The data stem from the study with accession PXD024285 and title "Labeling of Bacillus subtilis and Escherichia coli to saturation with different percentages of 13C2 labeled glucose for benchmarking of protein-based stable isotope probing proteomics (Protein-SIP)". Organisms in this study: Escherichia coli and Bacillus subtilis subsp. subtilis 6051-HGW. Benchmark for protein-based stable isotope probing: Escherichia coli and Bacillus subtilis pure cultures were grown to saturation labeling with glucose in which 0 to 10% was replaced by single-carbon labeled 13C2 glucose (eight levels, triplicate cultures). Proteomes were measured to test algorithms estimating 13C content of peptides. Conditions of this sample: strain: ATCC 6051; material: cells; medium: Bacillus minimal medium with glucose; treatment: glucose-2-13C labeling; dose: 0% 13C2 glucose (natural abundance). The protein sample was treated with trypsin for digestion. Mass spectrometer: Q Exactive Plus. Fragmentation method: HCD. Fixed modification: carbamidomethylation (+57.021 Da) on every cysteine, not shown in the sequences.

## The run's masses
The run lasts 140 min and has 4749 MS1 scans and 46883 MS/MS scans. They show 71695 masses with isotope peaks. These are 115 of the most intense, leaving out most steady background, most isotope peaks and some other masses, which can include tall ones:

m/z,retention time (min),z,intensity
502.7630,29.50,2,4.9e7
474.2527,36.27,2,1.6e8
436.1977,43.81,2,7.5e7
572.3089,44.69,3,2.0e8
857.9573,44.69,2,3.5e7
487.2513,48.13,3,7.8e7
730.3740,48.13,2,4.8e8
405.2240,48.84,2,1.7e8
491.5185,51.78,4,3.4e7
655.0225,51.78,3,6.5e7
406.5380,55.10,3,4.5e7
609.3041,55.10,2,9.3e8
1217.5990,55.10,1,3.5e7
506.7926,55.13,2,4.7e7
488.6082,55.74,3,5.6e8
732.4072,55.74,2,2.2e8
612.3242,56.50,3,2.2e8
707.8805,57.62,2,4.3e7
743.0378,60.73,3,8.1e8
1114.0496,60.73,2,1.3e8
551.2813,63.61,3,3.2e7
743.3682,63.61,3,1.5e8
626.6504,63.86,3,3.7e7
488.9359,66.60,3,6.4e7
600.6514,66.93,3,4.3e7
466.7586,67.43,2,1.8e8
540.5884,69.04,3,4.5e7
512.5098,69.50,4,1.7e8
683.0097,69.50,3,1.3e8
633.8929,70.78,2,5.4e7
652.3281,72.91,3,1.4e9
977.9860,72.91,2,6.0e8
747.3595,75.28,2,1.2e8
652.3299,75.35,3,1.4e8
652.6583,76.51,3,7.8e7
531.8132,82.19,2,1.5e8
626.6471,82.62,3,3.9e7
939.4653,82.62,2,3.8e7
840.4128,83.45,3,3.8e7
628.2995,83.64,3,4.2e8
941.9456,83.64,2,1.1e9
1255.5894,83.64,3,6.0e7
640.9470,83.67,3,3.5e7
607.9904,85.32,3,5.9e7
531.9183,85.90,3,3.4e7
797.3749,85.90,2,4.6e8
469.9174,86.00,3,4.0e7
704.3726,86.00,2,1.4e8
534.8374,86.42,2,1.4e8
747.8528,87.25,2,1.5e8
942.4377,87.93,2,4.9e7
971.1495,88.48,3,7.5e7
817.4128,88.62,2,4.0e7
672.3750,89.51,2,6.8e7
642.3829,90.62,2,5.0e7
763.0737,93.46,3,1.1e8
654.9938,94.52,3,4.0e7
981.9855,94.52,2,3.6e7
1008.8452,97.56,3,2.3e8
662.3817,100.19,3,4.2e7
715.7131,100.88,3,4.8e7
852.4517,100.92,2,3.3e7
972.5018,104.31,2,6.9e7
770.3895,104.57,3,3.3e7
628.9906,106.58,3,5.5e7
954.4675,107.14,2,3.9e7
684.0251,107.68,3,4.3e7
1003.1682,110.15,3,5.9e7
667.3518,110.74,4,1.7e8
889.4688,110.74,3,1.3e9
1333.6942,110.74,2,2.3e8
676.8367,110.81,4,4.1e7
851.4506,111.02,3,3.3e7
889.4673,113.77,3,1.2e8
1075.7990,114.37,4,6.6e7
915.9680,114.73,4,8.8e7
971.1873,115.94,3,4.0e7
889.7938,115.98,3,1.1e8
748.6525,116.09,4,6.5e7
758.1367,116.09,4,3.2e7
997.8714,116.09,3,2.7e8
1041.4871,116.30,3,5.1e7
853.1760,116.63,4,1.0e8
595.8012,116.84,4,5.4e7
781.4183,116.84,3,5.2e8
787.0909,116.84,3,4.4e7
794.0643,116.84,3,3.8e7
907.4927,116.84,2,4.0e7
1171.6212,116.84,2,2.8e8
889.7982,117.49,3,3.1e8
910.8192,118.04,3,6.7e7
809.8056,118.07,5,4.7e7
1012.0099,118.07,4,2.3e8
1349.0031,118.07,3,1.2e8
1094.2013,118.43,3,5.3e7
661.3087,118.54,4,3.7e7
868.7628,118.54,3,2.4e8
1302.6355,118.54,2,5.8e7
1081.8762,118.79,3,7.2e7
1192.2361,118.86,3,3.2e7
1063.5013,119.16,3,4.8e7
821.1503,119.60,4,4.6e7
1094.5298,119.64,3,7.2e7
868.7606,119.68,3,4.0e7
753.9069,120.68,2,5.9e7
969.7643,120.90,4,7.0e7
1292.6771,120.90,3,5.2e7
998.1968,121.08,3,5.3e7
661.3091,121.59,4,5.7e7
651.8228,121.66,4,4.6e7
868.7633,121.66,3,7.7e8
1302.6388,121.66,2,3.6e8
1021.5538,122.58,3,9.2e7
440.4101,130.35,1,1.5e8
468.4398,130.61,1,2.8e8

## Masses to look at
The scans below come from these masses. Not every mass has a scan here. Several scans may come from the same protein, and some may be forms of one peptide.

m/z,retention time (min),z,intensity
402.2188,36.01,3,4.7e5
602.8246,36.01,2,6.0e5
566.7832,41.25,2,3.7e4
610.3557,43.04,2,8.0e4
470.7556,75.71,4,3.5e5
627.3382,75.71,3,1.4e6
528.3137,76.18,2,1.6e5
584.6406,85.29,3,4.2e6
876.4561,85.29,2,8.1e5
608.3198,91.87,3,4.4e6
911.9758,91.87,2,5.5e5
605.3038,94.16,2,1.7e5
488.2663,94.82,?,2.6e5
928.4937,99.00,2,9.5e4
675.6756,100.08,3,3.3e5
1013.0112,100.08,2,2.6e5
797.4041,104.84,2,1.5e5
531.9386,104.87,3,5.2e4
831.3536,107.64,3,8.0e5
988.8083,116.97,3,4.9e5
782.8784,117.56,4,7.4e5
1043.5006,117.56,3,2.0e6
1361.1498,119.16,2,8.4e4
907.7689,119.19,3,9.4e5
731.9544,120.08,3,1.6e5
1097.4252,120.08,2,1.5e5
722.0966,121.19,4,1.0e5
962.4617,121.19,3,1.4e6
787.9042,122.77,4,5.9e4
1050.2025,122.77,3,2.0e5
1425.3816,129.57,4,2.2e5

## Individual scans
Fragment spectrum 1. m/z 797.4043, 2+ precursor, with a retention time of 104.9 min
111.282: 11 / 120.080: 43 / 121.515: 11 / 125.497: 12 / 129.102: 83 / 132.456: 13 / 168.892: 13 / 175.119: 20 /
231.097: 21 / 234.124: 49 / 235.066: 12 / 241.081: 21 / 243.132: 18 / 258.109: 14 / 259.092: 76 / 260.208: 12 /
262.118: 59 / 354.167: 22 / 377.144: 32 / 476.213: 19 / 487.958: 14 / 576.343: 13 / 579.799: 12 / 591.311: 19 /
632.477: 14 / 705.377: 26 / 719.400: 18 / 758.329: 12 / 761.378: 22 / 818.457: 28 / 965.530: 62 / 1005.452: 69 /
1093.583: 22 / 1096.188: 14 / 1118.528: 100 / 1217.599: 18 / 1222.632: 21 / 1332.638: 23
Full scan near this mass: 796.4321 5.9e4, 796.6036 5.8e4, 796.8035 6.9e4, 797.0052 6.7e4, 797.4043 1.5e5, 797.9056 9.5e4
Fragment assignments: 120.08 = Imm-F, 231.10 = a2, 241.08 = b2-H2O, 259.09 = b2, 354.17 = b3-H2O, 705.38 = y7, 758.33 = b6-H2O, 818.46 = y8, 965.53 = y9, 1093.58 = y10, 1222.63 = y11
Top candidate: EEIEQFLTDSLAKA
Probability correct: 90%
Other candidates: none in contention

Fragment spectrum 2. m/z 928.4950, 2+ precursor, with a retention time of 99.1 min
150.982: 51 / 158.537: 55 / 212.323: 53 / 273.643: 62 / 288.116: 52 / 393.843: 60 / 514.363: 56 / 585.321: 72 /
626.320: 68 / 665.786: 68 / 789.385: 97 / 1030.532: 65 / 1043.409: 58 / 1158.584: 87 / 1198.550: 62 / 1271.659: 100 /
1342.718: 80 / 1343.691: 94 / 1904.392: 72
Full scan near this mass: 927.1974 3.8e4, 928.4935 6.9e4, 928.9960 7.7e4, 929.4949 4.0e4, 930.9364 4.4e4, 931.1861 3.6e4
Fragment assignments: 585.32 = b6, 626.32 = y6, 789.39 = y7, 1030.53 = y9, 1158.58 = y10, 1271.66 = y11, 1342.72 = y12
Top candidate: ITEGLALQQIYSGFTSK
Probability correct: 90%
Other candidates: none in contention

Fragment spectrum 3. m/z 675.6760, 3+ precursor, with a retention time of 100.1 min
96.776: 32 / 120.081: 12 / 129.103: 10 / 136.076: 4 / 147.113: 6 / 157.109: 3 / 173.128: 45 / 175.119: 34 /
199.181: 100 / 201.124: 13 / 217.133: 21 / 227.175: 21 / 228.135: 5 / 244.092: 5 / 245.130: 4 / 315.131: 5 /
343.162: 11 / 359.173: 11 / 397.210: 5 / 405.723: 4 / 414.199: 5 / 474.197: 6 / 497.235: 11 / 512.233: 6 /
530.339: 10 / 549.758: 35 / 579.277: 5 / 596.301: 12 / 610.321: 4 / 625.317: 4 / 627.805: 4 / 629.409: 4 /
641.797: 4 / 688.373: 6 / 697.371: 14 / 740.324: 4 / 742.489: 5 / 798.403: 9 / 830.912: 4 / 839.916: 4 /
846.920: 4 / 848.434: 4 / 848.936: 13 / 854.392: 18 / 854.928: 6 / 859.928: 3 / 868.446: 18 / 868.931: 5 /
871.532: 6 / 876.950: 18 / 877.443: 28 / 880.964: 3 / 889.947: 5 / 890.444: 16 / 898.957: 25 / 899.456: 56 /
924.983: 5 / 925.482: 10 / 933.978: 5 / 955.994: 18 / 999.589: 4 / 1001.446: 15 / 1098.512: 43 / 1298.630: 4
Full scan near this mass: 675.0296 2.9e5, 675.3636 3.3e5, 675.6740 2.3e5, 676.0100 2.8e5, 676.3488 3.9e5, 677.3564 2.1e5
Fragment assignments: 120.08 = Imm-F, 129.10 = y1-H2O, 136.08 = Imm-Y, 147.11 = y1, 173.13 = a2, 201.12 = b2, 315.13 = internal ANE, 343.16 = internal NEV, 359.17 = internal PFN, 397.21 = y3, 414.20 = internal ANEV, 474.20 = internal PFND, 497.24 = b5-H2O, 512.23 = y4, 549.76 = y9^2, 596.30 = b6-H2O, 625.32 = y5, 854.39 = y7, 868.45 = y15-H2O^2, 868.93 = y15-NH3^2, 877.44 = y15^2, 1001.45 = y8, 1098.51 = y9, 1298.63 = y11
Top candidate: SIANEVITVPFNDIDSYK
Probability correct: 99%
Other candidates: none in contention

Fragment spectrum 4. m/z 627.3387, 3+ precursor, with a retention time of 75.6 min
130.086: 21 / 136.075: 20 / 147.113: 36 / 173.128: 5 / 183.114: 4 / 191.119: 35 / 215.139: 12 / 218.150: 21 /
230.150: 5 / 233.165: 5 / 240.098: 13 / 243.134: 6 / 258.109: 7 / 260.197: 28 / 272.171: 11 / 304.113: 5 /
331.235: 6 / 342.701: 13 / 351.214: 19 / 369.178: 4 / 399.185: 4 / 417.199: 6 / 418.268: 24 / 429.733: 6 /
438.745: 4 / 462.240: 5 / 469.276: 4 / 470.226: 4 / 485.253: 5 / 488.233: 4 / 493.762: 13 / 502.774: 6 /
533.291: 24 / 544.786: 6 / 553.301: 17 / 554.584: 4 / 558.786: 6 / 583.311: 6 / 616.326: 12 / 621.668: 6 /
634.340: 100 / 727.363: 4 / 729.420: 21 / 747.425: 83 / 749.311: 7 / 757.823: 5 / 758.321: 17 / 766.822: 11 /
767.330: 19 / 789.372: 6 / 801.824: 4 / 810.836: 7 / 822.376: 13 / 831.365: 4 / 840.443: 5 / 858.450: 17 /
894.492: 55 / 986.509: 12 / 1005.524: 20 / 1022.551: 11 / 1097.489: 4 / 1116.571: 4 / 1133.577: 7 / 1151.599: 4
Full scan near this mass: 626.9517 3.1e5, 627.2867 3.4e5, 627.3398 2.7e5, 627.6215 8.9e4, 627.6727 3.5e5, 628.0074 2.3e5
Fragment assignments: 130.09 = y1-NH3, 147.11 = y1, 215.14 = internal LT, 218.15 = y2, 230.15 = b2, 240.10 = internal EQ-H2O, 243.13 = internal EI, 258.11 = internal EQ, 304.11 = internal TDS, 331.24 = y3, 417.20 = internal LTDS, 418.27 = y4, 429.73 = b7^2, 438.75 = y8-H2O^2, 469.28 = b4-H2O, 485.25 = b8-NH3^2, 488.23 = internal TKEE, 493.76 = b8^2, 502.77 = y9-H2O^2, 533.29 = y5, 558.79 = b9-NH3^2, 616.33 = b5, 621.67 = p-NH3^3, 634.34 = y6, 729.42 = b6, 747.43 = y7, 840.44 = b7-H2O, 858.45 = b7, 894.49 = y8, 986.51 = b8, 1005.52 = y9-NH3, 1022.55 = y9, 1116.57 = b9-NH3, 1133.58 = b9, 1151.60 = y10
Top candidate: KTKEEIEQFLTDSLAK
Probability correct: 99%
Other candidates: none in contention

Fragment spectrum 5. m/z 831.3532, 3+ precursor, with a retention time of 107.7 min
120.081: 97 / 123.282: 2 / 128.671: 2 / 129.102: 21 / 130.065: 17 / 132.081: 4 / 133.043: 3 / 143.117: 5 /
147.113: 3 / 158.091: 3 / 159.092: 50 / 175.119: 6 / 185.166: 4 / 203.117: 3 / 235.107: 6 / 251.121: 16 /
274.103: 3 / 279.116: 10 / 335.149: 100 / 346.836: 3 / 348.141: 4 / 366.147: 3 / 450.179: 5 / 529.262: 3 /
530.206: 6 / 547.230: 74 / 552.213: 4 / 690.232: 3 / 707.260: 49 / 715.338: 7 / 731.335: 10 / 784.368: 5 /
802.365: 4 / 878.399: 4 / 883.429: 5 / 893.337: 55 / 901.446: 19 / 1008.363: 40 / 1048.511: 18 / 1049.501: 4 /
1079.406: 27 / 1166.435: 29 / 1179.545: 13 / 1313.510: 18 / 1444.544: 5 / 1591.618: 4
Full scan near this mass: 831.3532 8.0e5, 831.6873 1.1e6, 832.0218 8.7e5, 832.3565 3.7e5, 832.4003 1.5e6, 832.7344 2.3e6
Fragment assignments: 120.08 = Imm-F, 133.04 = Imm-C(cam), 143.12 = a2, 158.09 = y1-NH3, 159.09 = Imm-W, 175.12 = y1, 235.11 = internal FS, 251.12 = internal FM-CO, 274.10 = internal SAD, 279.12 = internal FM, 335.15 = y2, 366.15 = internal MFS, 450.18 = y3, 529.26 = b5, 530.21 = y4-NH3, 547.23 = y4, 690.23 = y5-NH3, 707.26 = y5, 715.34 = b6, 784.37 = b7-H2O, 802.37 = b7, 883.43 = b8-H2O, 893.34 = y6, 901.45 = b8, 1008.36 = y7, 1048.51 = b9, 1079.41 = y8, 1166.44 = y9, 1179.55 = b10, 1313.51 = y10, 1444.54 = y11, 1591.62 = y12
Top candidate: AVKDDWSVFMFSADWCPDCR
Probability correct: 99%
Other candidates: none in contention

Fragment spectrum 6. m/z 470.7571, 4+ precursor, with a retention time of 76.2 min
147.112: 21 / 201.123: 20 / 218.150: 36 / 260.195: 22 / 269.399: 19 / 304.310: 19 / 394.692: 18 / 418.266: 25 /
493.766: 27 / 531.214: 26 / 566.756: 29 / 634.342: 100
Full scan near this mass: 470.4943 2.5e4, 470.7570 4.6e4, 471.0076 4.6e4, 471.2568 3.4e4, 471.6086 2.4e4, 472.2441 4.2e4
The same neutral mass as scan 4, in a different charge state. Shared peaks include scan 4's b8^2, y1, y2, y4 and y6.
Fragment assignments: 147.11 = y1, 201.12 = y2-NH3, 218.15 = y2, 418.27 = y4, 493.77 = b8^2, 634.34 = y6
Top candidate: KTKEEIEQFLTDSLAK
Probability correct: 90%
Other candidates: none in contention

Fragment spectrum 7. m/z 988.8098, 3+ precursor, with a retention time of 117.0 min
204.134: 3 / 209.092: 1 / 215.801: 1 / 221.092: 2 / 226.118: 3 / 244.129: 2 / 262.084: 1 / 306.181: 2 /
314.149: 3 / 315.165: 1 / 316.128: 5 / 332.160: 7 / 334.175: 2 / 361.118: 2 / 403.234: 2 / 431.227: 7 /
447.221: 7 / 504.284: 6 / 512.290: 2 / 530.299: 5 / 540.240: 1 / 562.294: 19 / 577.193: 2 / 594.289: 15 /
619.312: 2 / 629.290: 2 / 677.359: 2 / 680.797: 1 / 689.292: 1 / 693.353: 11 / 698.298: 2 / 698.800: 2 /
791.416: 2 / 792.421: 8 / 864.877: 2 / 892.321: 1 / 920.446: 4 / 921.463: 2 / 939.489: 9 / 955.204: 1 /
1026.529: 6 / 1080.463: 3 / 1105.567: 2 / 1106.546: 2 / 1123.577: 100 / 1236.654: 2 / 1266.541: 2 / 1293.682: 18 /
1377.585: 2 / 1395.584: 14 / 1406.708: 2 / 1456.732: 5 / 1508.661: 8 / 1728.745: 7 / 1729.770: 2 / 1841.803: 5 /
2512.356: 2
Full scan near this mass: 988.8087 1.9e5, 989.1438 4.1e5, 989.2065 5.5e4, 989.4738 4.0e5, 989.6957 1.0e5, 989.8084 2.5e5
Fragment assignments: 204.13 = y2, 221.09 = internal YG, 226.12 = b2-H2O, 244.13 = b2, 262.08 = internal TC, 314.15 = internal PSF-H2O, 315.17 = y3-H2O, 316.13 = internal EW, 332.16 = internal PSF, 334.18 = internal IYG, 361.12 = internal CAE, 431.23 = internal YGIP, 447.22 = y4, 504.28 = b4, 530.30 = internal PSFVV, 562.29 = y10^2, 594.29 = y5, 619.31 = b5, 677.36 = internal PSFVVF, 689.29 = b11-H2O^2, 693.35 = y6, 698.30 = b11^2, 698.80 = b11^2 M+1, 792.42 = y7, 864.88 = b14^2, 939.49 = y8, 1026.53 = y9, 1080.46 = b9, 1105.57 = y10-H2O, 1106.55 = y10-NH3, 1123.58 = y10, 1236.65 = y11, 1266.54 = b10, 1293.68 = y12, 1377.59 = b11-H2O, 1395.58 = b11, 1456.73 = y13, 1508.66 = b12, 1728.75 = b14
Top candidate: DKFIDTCAEWEIYGIPSFVVFNEGK
Probability correct: 99%
Other candidates: none in contention

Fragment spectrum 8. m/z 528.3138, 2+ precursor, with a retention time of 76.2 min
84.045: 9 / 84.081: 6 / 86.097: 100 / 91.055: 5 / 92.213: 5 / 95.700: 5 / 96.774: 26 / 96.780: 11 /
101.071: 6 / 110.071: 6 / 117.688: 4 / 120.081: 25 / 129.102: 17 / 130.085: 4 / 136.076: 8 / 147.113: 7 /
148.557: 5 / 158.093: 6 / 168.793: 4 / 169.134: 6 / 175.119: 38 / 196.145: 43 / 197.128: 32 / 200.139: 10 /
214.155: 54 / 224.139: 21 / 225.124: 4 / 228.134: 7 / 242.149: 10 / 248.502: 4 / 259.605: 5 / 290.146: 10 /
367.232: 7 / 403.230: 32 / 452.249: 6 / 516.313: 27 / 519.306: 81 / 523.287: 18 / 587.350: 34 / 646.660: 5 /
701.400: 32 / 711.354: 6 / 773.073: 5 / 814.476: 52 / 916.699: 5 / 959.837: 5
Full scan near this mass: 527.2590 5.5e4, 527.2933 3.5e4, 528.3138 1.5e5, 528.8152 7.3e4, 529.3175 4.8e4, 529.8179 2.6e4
Fragment assignments: 84.05 = Imm-Q-NH3, 86.10 = Imm-L/I, 101.07 = a1, 158.09 = y1-NH3, 175.12 = y1, 200.14 = internal LN-CO, 214.16 = a2, 224.14 = b2-H2O, 225.12 = b2-NH3, 228.13 = internal LN, 242.15 = b2, 290.15 = y2, 403.23 = y3, 452.25 = b4-NH3, 516.31 = y4, 519.31 = p-H2O^2, 523.29 = b5-NH3, 587.35 = y5, 701.40 = y6, 814.48 = y7
Top candidate: QILNALIDR
Probability correct: 99%
Other candidates: none in contention

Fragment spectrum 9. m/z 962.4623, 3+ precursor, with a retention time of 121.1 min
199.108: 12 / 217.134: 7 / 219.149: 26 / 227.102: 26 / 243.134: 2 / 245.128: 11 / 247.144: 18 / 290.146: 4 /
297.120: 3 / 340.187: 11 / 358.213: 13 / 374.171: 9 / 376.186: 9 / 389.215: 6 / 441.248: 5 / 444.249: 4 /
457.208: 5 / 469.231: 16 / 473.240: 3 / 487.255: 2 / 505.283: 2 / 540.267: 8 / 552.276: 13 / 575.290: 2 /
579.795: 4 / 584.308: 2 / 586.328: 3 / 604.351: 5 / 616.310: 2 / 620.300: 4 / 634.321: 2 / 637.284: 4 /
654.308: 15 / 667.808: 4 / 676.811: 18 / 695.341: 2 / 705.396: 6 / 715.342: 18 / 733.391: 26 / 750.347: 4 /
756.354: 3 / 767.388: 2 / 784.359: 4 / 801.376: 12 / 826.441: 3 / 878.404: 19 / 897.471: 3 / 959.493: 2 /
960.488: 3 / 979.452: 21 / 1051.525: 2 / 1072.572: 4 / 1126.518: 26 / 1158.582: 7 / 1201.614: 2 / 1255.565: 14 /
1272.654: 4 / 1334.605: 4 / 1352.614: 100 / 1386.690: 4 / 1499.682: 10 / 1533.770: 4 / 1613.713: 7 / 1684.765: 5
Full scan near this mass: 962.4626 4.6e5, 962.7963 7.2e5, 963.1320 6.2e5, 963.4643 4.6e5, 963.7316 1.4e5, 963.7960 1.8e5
Fragment assignments: 199.11 = internal EP-CO, 217.13 = internal PF-CO, 219.15 = a2, 227.10 = internal EP, 243.13 = internal EL, 245.13 = internal PF, 247.14 = b2, 290.15 = y2, 340.19 = internal LPE, 358.21 = internal PFL, 374.17 = internal EPF, 376.19 = b3, 389.22 = y3, 469.23 = internal PELE, 473.24 = b4, 487.26 = internal EPFL, 540.27 = internal PELEA, 552.28 = y4, 584.31 = internal PFLPE, 654.31 = internal PELEAN, 667.81 = y10-H2O^2, 676.81 = y10^2, 705.40 = a6, 715.34 = y5, 733.39 = b6, 750.35 = y11^2, 878.40 = y6, 959.49 = b8, 979.45 = y7, 1072.57 = b9, 1126.52 = y8, 1201.61 = b10, 1255.57 = y9, 1272.65 = b11, 1334.61 = y10-H2O, 1352.61 = y10, 1386.69 = b12, 1499.68 = y11, 1533.77 = b13, 1613.71 = y12, 1684.77 = y13
Top candidate: FVEPFLPELEANFPEFTYYYVDR
Probability correct: 99%
Other candidates: none in contention

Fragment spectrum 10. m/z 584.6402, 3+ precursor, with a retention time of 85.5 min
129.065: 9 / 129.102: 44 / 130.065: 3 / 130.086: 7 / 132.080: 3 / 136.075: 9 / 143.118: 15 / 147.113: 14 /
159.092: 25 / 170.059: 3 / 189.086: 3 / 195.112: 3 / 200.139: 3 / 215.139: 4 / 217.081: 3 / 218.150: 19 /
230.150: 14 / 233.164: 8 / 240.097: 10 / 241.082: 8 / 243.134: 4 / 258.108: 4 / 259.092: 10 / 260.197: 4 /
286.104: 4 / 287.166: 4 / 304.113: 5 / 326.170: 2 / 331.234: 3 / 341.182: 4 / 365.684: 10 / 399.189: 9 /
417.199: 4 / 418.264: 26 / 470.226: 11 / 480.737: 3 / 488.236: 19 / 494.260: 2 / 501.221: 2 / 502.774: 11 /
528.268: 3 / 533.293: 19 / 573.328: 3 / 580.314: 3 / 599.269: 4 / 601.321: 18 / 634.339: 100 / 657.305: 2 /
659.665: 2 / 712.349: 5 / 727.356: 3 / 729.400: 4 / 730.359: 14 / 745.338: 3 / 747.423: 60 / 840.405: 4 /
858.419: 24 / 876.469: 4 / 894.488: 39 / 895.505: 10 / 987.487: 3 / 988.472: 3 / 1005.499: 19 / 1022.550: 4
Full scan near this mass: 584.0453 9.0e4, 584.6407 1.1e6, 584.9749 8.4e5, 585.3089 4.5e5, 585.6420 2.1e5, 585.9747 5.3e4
Against scan 4, this peptide measures about 128.10 Da lighter. The peaks in common include scan 4's y2, y3, y4, y5, y6, y7, y8 and y9. Moved by the same mass, divided by the ion's charge: that scan's b5 to 488.24 (b4 here), b6 to 601.32 (b5 here), b7 to 730.36 (b6 here), b7^2 to 365.68 (b6^2 here), b8 to 858.42 (b7 here).
Fragment assignments: 129.10 = y1-H2O, 130.09 = y1-NH3, 147.11 = y1, 189.09 = internal TD-CO, 200.14 = y2-H2O, 215.14 = internal LT, 217.08 = internal TD, 218.15 = y2, 230.15 = b2, 240.10 = internal EQ-H2O, 241.08 = internal EE-H2O, 243.13 = internal EI, 258.11 = internal EQ, 259.09 = internal EE, 286.10 = internal TDS-H2O, 304.11 = internal TDS, 331.23 = y3, 341.18 = b3-H2O, 365.68 = b6^2, 417.20 = internal LTDS, 418.26 = y4, 470.23 = b4-H2O, 488.24 = b4, 501.22 = internal EEIE, 502.77 = y9-H2O^2, 533.29 = y5, 573.33 = a5, 601.32 = b5, 634.34 = y6, 712.35 = b6-H2O, 730.36 = b6, 747.42 = y7, 840.41 = b7-H2O, 858.42 = b7, 894.49 = y8, 987.49 = b8-H2O, 1022.55 = y9
Top candidate: TKEEIEQFLTDSLAK
Probability correct: 99%
Other candidates: none in contention

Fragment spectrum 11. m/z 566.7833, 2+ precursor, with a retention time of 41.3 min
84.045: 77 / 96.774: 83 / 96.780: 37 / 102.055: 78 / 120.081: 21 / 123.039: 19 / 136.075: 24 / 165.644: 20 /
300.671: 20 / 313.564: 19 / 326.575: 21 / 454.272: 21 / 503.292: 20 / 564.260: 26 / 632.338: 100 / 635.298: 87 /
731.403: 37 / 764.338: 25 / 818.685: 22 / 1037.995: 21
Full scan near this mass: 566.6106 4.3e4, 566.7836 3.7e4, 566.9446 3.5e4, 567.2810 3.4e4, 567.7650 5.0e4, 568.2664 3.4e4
Fragment assignments: 84.05 = Imm-E-H2O, 102.06 = Imm-E, 503.29 = y4, 632.34 = y5, 731.40 = y6
Top candidate: ASENVETNIR
Probability correct: 90%
Other candidates: none in contention

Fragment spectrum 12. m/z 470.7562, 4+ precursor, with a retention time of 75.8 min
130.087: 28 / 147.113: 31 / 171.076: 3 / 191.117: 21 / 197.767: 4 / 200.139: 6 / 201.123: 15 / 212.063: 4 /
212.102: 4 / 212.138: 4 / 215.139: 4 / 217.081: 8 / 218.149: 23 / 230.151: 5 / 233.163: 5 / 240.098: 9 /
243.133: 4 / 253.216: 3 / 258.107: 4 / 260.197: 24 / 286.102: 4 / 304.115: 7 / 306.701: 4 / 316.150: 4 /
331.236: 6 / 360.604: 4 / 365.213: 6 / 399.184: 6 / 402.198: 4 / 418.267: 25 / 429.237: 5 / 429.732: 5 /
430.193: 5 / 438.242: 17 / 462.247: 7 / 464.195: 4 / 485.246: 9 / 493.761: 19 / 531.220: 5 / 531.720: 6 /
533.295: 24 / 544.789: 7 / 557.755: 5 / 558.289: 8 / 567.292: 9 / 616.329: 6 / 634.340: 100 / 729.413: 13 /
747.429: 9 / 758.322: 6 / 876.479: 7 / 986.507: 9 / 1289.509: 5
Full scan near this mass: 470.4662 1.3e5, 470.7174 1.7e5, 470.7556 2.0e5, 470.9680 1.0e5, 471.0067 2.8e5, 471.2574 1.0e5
Same neutral mass as scan 4, in a different charge state and at about the same time. The peaks in common include scan 4's b8^2, y1, y2, y3, y4, y5, y6 and y7.
Fragment assignments: 130.09 = y1-NH3, 147.11 = y1, 200.14 = y2-H2O, 201.12 = y2-NH3, 212.14 = b2-H2O, 215.14 = internal LT, 217.08 = internal TD, 218.15 = y2, 230.15 = b2, 240.10 = internal EQ-H2O, 243.13 = internal EI, 258.11 = internal EQ, 286.10 = internal TDS-H2O, 304.12 = internal TDS, 316.15 = internal DSL, 331.24 = y3, 365.21 = b6^2, 418.27 = y4, 429.73 = b7^2, 485.25 = b8-NH3^2, 493.76 = b8^2, 533.30 = y5, 558.29 = b9-H2O^2, 567.29 = b9^2, 616.33 = b5, 634.34 = y6, 729.41 = b6, 747.43 = y7, 876.48 = y8-H2O, 986.51 = b8
Top candidate: KTKEEIEQFLTDSLAK
Probability correct: 99%
Other candidates: none in contention

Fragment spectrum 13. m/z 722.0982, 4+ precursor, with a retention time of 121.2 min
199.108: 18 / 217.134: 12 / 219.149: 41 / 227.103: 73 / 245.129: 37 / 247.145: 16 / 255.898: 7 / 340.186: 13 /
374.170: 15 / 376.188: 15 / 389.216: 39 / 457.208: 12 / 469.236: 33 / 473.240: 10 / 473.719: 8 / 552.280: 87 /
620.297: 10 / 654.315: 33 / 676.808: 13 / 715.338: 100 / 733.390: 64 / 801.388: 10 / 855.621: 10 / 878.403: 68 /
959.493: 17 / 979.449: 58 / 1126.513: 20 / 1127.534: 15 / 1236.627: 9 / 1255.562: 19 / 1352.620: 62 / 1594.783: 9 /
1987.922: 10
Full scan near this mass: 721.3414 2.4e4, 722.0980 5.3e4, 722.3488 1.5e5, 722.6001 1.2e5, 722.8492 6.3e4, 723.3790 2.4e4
Same neutral mass as scan 9, in a different charge state and at about the same time. Shared peaks include scan 9's y4, y5, y6, y7, y8, y9, y10 and y10^2.
Fragment assignments: 199.11 = internal EP-CO, 217.13 = internal PF-CO, 219.15 = a2, 227.10 = internal EP, 245.13 = internal PF, 247.15 = b2, 340.19 = internal LPE, 374.17 = internal EPF, 376.19 = b3, 389.22 = y3, 473.24 = b4, 552.28 = y4, 620.30 = b5, 676.81 = y10^2, 715.34 = y5, 733.39 = b6, 878.40 = y6, 959.49 = b8, 979.45 = y7, 1126.51 = y8, 1255.56 = y9, 1352.62 = y10
Top candidate: FVEPFLPELEANFPEFTYYYVDR
Probability correct: 99%
Other candidates: none in contention

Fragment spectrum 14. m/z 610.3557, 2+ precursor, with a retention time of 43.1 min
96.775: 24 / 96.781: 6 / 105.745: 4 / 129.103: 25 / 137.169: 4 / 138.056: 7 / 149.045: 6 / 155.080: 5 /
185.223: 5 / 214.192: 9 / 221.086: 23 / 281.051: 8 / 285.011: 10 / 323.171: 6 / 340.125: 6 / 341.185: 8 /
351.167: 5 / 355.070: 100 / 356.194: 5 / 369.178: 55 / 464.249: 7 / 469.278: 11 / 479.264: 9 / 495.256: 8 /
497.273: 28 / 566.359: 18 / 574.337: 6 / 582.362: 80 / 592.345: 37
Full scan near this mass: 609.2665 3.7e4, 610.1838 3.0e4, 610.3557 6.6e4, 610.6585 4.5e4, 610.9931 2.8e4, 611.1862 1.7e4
Fragment assignments: 129.10 = y1-H2O, 356.19 = b3, 469.28 = b4, 582.36 = b5
Top candidate: VQQLINTYIK
Probability correct: 90%
Other candidates: none in contention

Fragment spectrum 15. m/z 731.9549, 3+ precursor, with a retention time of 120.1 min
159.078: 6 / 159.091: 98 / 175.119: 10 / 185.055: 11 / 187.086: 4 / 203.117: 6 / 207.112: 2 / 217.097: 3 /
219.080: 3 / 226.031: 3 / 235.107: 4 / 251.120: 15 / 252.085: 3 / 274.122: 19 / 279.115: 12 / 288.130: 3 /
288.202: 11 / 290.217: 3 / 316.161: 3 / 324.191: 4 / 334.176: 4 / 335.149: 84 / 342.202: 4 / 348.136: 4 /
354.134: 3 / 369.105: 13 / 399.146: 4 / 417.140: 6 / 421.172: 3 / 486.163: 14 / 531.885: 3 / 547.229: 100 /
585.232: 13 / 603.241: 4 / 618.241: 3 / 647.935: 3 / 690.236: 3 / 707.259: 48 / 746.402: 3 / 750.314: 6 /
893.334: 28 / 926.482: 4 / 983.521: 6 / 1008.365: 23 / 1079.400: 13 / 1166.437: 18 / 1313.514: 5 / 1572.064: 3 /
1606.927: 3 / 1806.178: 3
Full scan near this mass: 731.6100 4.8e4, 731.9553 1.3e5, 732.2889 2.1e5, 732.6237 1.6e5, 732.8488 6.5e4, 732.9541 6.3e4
Against scan 5, this peptide measures about 298.19 Da lighter. Recurring here: that scan's y2, y4, y5, y6, y7, y8, y9 and y10. Moved by the same mass: that scan's b6 to 417.14 (b3 here), b8 to 603.24 (b5 here), b9 to 750.31 (b6 here).
Fragment assignments: 159.08 = internal SA, 159.09 = Imm-W, 175.12 = y1, 207.11 = internal FS-CO, 217.10 = internal FS-H2O, 235.11 = internal FS, 251.12 = internal FM-CO, 274.12 = y4^2, 279.12 = internal FM, 334.18 = internal SVF, 335.15 = y2, 354.13 = y5^2, 417.14 = b3, 421.17 = internal FSAD, 486.16 = b4-H2O, 547.23 = y4, 585.23 = b5-H2O, 603.24 = b5, 690.24 = y5-NH3, 707.26 = y5, 750.31 = b6, 893.33 = y6, 1008.37 = y7, 1079.40 = y8, 1166.44 = y9, 1313.51 = y10
Top candidate: DDWSVFMFSADWCPDCR
Probability correct: 99%
Other candidates: none in contention

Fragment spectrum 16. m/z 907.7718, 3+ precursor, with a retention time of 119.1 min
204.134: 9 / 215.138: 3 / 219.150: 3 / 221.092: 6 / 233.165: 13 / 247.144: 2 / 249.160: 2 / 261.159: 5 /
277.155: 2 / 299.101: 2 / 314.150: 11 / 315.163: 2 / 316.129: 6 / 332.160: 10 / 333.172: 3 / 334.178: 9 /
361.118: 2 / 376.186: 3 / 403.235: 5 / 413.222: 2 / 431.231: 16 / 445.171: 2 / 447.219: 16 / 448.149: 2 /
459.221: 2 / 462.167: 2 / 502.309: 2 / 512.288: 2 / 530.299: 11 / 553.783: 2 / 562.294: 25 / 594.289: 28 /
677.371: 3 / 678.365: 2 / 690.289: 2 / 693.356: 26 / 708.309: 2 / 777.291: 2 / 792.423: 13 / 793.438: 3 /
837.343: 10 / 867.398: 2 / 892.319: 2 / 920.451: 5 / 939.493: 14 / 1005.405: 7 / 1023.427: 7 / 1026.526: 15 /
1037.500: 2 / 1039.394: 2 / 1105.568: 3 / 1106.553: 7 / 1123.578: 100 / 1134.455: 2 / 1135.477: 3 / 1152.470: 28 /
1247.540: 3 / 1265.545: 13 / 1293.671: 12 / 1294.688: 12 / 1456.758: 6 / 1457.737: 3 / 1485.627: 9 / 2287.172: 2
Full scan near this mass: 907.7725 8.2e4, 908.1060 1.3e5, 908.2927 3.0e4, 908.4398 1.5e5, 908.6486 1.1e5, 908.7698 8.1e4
Compared with scan 7, the neutral mass is about 243.11 Da lighter. Recurring here: scan 7's y6, y7, y8, y9, y10, y10^2, y12 and y13. Moved by the same mass: that scan's b9 to 837.34 (b7 here), b10 to 1023.43 (b8 here), b11 to 1152.47 (b9 here), b12 to 1265.55 (b10 here), b14 to 1485.63 (b12 here).
Fragment assignments: 204.13 = y2, 219.15 = internal FV-CO, 221.09 = internal YG, 233.17 = a2, 247.14 = internal FV, 249.16 = internal IY-CO, 261.16 = b2, 277.16 = internal IY, 314.15 = internal PSF-H2O, 315.16 = y3-H2O, 316.13 = internal EW, 332.16 = internal PSF, 333.17 = y3, 334.18 = internal IYG, 361.12 = internal CAE, 376.19 = b3, 431.23 = internal YGIP, 445.17 = internal EWE, 447.22 = y4, 448.15 = internal DTCA, 459.22 = b4-H2O, 462.17 = internal TCAE, 530.30 = internal PSFVV, 553.78 = y10-NH3^2, 562.29 = y10^2, 594.29 = y5, 690.29 = b6-H2O, 693.36 = y6, 708.31 = b6, 792.42 = y7, 837.34 = b7, 939.49 = y8, 1005.41 = b8-H2O, 1023.43 = b8, 1026.53 = y9, 1105.57 = y10-H2O, 1106.55 = y10-NH3, 1123.58 = y10, 1134.46 = b9-H2O, 1152.47 = b9, 1247.54 = b10-H2O, 1265.55 = b10, 1293.67 = y12, 1456.76 = y13, 1485.63 = b12
Top candidate: FIDTCAEWEIYGIPSFVVFNEGK
Probability correct: 99%
Other candidates: none in contention

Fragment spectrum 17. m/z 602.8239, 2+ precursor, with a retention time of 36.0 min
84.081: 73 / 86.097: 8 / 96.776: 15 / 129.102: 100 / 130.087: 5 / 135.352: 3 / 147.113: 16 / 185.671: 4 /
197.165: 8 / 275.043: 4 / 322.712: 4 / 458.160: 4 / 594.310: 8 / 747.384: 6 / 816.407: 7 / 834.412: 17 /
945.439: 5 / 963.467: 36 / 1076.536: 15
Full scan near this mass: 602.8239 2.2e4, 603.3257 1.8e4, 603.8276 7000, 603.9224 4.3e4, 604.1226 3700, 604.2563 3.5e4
Fragment assignments: 84.08 = Imm-K-NH3, 86.10 = Imm-L/I, 129.10 = y1-H2O, 130.09 = y1-NH3, 147.11 = y1, 594.31 = p-NH3^2, 747.38 = y6, 816.41 = b7, 834.41 = y7, 945.44 = y8-H2O, 963.47 = y8, 1076.54 = y9
Top candidate: KIESTQELEK
Probability correct: 99%
Other candidates: none in contention

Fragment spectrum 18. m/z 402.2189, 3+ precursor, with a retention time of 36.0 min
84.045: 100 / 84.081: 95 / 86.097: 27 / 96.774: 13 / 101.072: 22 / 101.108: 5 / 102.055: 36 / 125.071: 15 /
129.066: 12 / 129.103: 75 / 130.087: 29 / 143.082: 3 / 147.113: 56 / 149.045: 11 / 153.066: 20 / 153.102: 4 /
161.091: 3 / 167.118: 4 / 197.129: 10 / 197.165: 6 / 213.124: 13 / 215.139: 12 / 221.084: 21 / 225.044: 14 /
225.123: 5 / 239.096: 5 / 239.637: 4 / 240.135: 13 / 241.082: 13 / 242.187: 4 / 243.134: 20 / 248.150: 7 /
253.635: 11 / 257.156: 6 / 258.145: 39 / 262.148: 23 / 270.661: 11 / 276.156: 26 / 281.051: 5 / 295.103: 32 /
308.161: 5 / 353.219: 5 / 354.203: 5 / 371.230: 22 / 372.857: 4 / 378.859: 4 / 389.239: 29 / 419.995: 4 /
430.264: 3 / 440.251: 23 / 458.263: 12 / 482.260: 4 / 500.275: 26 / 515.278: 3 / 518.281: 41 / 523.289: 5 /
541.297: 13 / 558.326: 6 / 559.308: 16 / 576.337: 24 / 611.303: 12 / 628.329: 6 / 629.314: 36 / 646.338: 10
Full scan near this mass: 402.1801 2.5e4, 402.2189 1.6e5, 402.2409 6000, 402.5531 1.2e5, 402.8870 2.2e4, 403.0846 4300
Fragment assignments: 84.05 = Imm-E-H2O, 84.08 = Imm-K-NH3, 86.10 = Imm-L/I, 101.07 = Imm-Q, 101.11 = a1, 102.06 = Imm-E, 129.10 = y1-H2O, 130.09 = y1-NH3, 147.11 = y1, 242.19 = b2, 258.15 = y2-H2O, 276.16 = y2, 353.22 = b3-H2O, 354.20 = b3-NH3, 371.23 = b3, 389.24 = y3, 430.26 = a4, 440.25 = b4-H2O, 458.26 = b4, 500.28 = y4-H2O, 518.28 = y4, 541.30 = b5-H2O, 559.31 = b5, 628.33 = y5-H2O, 629.31 = y5-NH3, 646.34 = y5
Top candidate: KIESTQELEK
Probability correct: 99%
Other candidates: none in contention

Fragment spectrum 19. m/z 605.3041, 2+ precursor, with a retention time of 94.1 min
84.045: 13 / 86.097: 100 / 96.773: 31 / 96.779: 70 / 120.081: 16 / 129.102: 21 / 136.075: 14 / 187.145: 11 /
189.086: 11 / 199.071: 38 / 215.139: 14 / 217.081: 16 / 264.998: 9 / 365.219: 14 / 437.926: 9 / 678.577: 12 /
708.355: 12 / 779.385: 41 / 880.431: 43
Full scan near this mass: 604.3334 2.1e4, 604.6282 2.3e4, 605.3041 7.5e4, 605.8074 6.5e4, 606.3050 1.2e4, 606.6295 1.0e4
Fragment assignments: 84.05 = Imm-E-H2O, 86.10 = Imm-L/I, 120.08 = Imm-F, 129.10 = y1-H2O, 187.15 = internal TL-CO, 189.09 = a2, 199.07 = b2-H2O, 215.14 = internal TL, 217.08 = b2, 365.22 = y3, 708.36 = y6, 779.39 = y7, 880.43 = y8
Top candidate: DTLTAVEDAFK
Probability correct: 99%
Other candidates: none in contention

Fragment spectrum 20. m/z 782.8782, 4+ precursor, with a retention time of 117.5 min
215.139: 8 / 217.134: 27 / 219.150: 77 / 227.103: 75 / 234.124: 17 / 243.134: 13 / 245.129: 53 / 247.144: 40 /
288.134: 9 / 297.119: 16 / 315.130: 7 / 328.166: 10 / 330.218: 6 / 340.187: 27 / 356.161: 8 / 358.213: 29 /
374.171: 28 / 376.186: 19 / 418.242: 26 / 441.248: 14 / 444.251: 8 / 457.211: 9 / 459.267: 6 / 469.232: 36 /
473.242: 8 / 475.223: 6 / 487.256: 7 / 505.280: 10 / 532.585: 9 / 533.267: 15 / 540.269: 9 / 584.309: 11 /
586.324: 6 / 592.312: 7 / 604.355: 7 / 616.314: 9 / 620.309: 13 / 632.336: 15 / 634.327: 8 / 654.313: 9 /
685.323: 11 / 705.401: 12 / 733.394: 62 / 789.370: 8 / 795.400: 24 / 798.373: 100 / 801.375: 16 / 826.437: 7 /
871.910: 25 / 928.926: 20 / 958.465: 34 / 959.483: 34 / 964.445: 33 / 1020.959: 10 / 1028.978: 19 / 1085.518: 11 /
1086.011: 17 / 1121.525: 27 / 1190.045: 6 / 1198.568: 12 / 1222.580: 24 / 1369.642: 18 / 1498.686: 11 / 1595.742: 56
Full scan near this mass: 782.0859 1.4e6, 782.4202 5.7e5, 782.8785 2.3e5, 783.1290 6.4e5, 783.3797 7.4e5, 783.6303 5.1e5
Compared with scan 9, the neutral mass is about 243.12 Da heavier. The peaks in common include that scan's b2, b3, b4, b6 and b8. Shifted by that mass: that scan's y2 to 533.27 (y4 here), y3 to 632.34 (y5 here), y4 to 795.40 (y6 here), y5 to 958.47 (y7 here), y6 to 1121.53 (y8 here).
Fragment assignments: 215.14 = internal EL-CO, 217.13 = internal PF-CO, 219.15 = a2, 227.10 = internal EP, 243.13 = internal EL, 245.13 = internal PF, 247.14 = b2, 297.12 = internal EAN-H2O, 315.13 = internal EAN, 340.19 = internal LPE, 356.16 = internal EPF-H2O, 358.21 = internal PFL, 374.17 = internal EPF, 376.19 = b3, 418.24 = y3, 469.23 = internal PELE, 473.24 = b4, 487.26 = internal EPFL, 532.59 = y12^3, 533.27 = y4, 540.27 = internal PELEA, 584.31 = internal PFLPE, 592.31 = a5, 620.31 = b5, 632.34 = y5, 654.31 = internal PELEAN, 685.32 = y10^2, 705.40 = a6, 733.39 = b6, 789.37 = y12-H2O^2, 795.40 = y6, 798.37 = y12^2, 871.91 = y13^2, 928.93 = y14^2, 958.47 = y7, 959.48 = b8, 964.45 = y15^2, 1028.98 = y16^2, 1085.52 = y17^2, 1086.01 = y17^2 M+1, 1121.53 = y8, 1190.05 = y19-NH3^2, 1198.57 = y19^2, 1222.58 = y9, 1369.64 = y10, 1498.69 = y11, 1595.74 = y12
Top candidate: FVEPFLPELEANFPEFTYYYVDRDK
Probability correct: 99%
Other candidates: none in contention

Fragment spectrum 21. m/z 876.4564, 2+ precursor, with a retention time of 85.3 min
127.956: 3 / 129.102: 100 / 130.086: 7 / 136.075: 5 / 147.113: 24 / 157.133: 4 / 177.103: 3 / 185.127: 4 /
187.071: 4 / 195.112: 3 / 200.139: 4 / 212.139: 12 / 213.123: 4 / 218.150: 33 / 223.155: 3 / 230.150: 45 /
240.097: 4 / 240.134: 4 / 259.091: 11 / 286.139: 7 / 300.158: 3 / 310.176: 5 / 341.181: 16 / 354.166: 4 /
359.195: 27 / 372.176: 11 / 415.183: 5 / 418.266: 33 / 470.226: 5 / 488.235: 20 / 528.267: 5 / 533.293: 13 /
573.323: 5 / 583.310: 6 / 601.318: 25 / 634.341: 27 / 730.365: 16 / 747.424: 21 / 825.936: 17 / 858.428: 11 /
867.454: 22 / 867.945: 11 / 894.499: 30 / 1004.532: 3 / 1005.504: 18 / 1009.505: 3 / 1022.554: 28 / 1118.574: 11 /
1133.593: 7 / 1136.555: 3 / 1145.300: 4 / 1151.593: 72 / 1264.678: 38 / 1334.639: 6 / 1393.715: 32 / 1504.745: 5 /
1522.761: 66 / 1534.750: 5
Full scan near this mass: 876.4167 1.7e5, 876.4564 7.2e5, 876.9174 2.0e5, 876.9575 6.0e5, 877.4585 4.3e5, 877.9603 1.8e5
The same neutral mass as scan 10, in a different charge state and at about the same time. Recurring here: scan 10's y1, y2, y4, y5, y6, y7, y8 and y9.
Fragment assignments: 129.10 = y1-H2O, 130.09 = y1-NH3, 147.11 = y1, 157.13 = internal LA-CO, 185.13 = internal LA, 200.14 = y2-H2O, 212.14 = b2-H2O, 213.12 = b2-NH3, 218.15 = y2, 230.15 = b2, 259.09 = internal EE, 341.18 = b3-H2O, 354.17 = internal EEI-H2O, 359.20 = b3, 372.18 = internal EEI, 418.27 = y4, 470.23 = b4-H2O, 488.24 = b4, 533.29 = y5, 573.32 = a5, 583.31 = b5-H2O, 601.32 = b5, 634.34 = y6, 730.37 = b6, 747.42 = y7, 825.94 = y14^2, 858.43 = b7, 867.45 = p-H2O^2, 867.95 = p-NH3^2, 894.50 = y8, 1004.53 = y9-H2O, 1022.55 = y9, 1118.57 = b9, 1133.59 = y10-H2O, 1151.59 = y10, 1264.68 = y11, 1334.64 = b11, 1393.72 = y12, 1504.75 = y13-H2O, 1522.76 = y13, 1534.75 = b13
Top candidate: TKEEIEQFLTDSLAK
Probability correct: 99%
Other candidates: none in contention

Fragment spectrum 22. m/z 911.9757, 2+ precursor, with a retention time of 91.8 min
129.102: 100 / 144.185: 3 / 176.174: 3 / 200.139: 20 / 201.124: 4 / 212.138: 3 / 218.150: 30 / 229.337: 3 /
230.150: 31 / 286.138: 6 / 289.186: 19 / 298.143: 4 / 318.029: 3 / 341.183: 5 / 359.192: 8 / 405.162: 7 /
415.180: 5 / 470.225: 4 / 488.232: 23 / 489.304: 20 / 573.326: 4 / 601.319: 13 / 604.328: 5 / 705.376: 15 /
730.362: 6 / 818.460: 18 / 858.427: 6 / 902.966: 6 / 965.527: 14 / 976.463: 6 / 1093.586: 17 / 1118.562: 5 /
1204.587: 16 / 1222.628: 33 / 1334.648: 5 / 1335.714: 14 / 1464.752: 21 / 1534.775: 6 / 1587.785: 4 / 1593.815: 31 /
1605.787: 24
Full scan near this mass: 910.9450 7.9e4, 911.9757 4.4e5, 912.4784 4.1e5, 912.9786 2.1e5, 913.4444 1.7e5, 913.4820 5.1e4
Relative to scan 10, this peptide measures about 71.04 Da heavier. The peaks in common include that scan's b2, b4, b5, b6 and b7. Shifted by that mass: that scan's y1 to 218.15 (y2 here), y2 to 289.19 (y3 here), y4 to 489.30 (y5 here), y5 to 604.33 (y6 here), y6 to 705.38 (y7 here).
Fragment assignments: 200.14 = y2-H2O, 201.12 = y2-NH3, 212.14 = b2-H2O, 218.15 = y2, 230.15 = b2, 289.19 = y3, 341.18 = b3-H2O, 359.19 = b3, 470.23 = b4-H2O, 488.23 = b4, 489.30 = y5, 573.33 = a5, 601.32 = b5, 604.33 = y6, 705.38 = y7, 730.36 = b6, 818.46 = y8, 858.43 = b7, 902.97 = p-H2O^2, 965.53 = y9, 1093.59 = y10, 1118.56 = b9, 1222.63 = y11, 1334.65 = b11, 1335.71 = y12, 1464.75 = y13, 1534.78 = b13, 1587.79 = b14-H2O, 1605.79 = b14
Top candidate: TKEEIEQFLTDSLAKA
Probability correct: 99%
Other candidates: none in contention

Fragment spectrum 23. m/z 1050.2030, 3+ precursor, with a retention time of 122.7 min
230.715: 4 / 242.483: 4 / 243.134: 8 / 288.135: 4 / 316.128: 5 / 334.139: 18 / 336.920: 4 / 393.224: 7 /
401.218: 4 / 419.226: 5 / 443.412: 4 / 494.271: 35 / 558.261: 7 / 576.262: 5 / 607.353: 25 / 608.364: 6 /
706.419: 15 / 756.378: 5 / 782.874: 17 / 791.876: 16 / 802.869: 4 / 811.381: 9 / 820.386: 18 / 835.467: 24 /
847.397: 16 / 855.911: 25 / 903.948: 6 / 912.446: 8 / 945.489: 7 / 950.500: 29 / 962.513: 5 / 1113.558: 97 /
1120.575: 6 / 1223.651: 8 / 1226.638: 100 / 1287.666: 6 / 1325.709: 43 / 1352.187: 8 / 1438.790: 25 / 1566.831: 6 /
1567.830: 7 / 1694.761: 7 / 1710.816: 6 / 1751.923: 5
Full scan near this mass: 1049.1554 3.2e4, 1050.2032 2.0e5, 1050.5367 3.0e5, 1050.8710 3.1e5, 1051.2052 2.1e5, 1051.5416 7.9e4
Fragment assignments: 243.13 = internal LE, 316.13 = b3-H2O, 334.14 = b3, 393.22 = y3, 494.27 = y4, 558.26 = b5-H2O, 576.26 = b5, 607.35 = y5, 706.42 = y6, 782.87 = b14-H2O^2, 791.88 = b14^2, 811.38 = b15-H2O^2, 820.39 = b15^2, 835.47 = y7, 847.40 = b16-NH3^2, 855.91 = b16^2, 903.95 = b17-NH3^2, 912.45 = b17^2, 950.50 = y8, 1113.56 = y9, 1226.64 = y10, 1325.71 = y11, 1438.79 = y12, 1566.83 = y14, 1567.83 = y14 M+1, 1710.82 = b16, 1751.92 = y16
Top candidate: EGFLEQVNELTHNAGALVIYDEVITAFR
Probability correct: 99%
Other candidates: none in contention

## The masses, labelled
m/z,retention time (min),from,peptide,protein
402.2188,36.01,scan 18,KIESTQELEK,ytpP
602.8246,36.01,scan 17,KIESTQELEK,ytpP
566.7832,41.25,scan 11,ASENVETNIR,tagV
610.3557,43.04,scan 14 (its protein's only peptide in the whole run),VQQLINTYIK,Uncharacterized protein (A0A8I1WGB1) (rests on one peptide)
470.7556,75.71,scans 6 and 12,KTKEEIEQFLTDSLAK,ytpP
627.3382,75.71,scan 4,KTKEEIEQFLTDSLAK,ytpP
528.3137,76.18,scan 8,QILNALIDR,tagV
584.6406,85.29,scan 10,TKEEIEQFLTDSLAK,ytpP
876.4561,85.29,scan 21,TKEEIEQFLTDSLAK,ytpP
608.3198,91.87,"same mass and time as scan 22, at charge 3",TKEEIEQFLTDSLAKA,ytpP
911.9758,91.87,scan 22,TKEEIEQFLTDSLAKA,ytpP
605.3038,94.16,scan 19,DTLTAVEDAFK,gsaB
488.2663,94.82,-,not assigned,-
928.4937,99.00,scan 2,ITEGLALQQIYSGFTSK,tagV
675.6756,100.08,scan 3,SIANEVITVPFNDIDSYK,gsaB
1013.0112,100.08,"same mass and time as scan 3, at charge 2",SIANEVITVPFNDIDSYK,gsaB
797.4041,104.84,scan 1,EEIEQFLTDSLAKA,ytpP
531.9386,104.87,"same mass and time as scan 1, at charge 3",EEIEQFLTDSLAKA,ytpP
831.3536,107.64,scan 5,AVKDDWSVFMFSADWCPDCR,ytpP
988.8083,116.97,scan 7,DKFIDTCAEWEIYGIPSFVVFNEGK,ytpP
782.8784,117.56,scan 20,FVEPFLPELEANFPEFTYYYVDRDK,ytpP
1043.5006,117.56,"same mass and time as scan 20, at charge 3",FVEPFLPELEANFPEFTYYYVDRDK,ytpP
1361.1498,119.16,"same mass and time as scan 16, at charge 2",FIDTCAEWEIYGIPSFVVFNEGK,ytpP
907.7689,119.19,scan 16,FIDTCAEWEIYGIPSFVVFNEGK,ytpP
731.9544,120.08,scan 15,DDWSVFMFSADWCPDCR,ytpP
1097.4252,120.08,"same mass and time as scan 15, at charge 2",DDWSVFMFSADWCPDCR,ytpP
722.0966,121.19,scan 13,FVEPFLPELEANFPEFTYYYVDR,ytpP
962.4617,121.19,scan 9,FVEPFLPELEANFPEFTYYYVDR,ytpP
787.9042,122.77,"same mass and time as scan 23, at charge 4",EGFLEQVNELTHNAGALVIYDEVITAFR,gsaB
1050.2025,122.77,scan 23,EGFLEQVNELTHNAGALVIYDEVITAFR,gsaB
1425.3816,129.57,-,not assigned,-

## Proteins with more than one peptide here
- Scans 1, 4, 5, 6, 7, 9, 10, 12, 13, 15, 16, 17, 18, 20, 21 and 22: 11 peptides of Thioredoxin-like protein YtpP (ytpP, O34357). These scans cover residues 3-80 and 91-107 of its 107 residues.
- Scans 2, 8 and 11: 3 peptides of Polyisoprenyl-teichoic acid--peptidoglycan teichoic acid transferase TagV (tagV, P96499). These scans cover residues 237-245 and 262-288 of its 391 residues.
- Scans 3, 19 and 23: 3 peptides of Glutamate-1-semialdehyde 2,1-aminomutase 2 (gsaB, P71084). These scans cover residues 173-190, 219-246 and 415-425 of its 429 residues.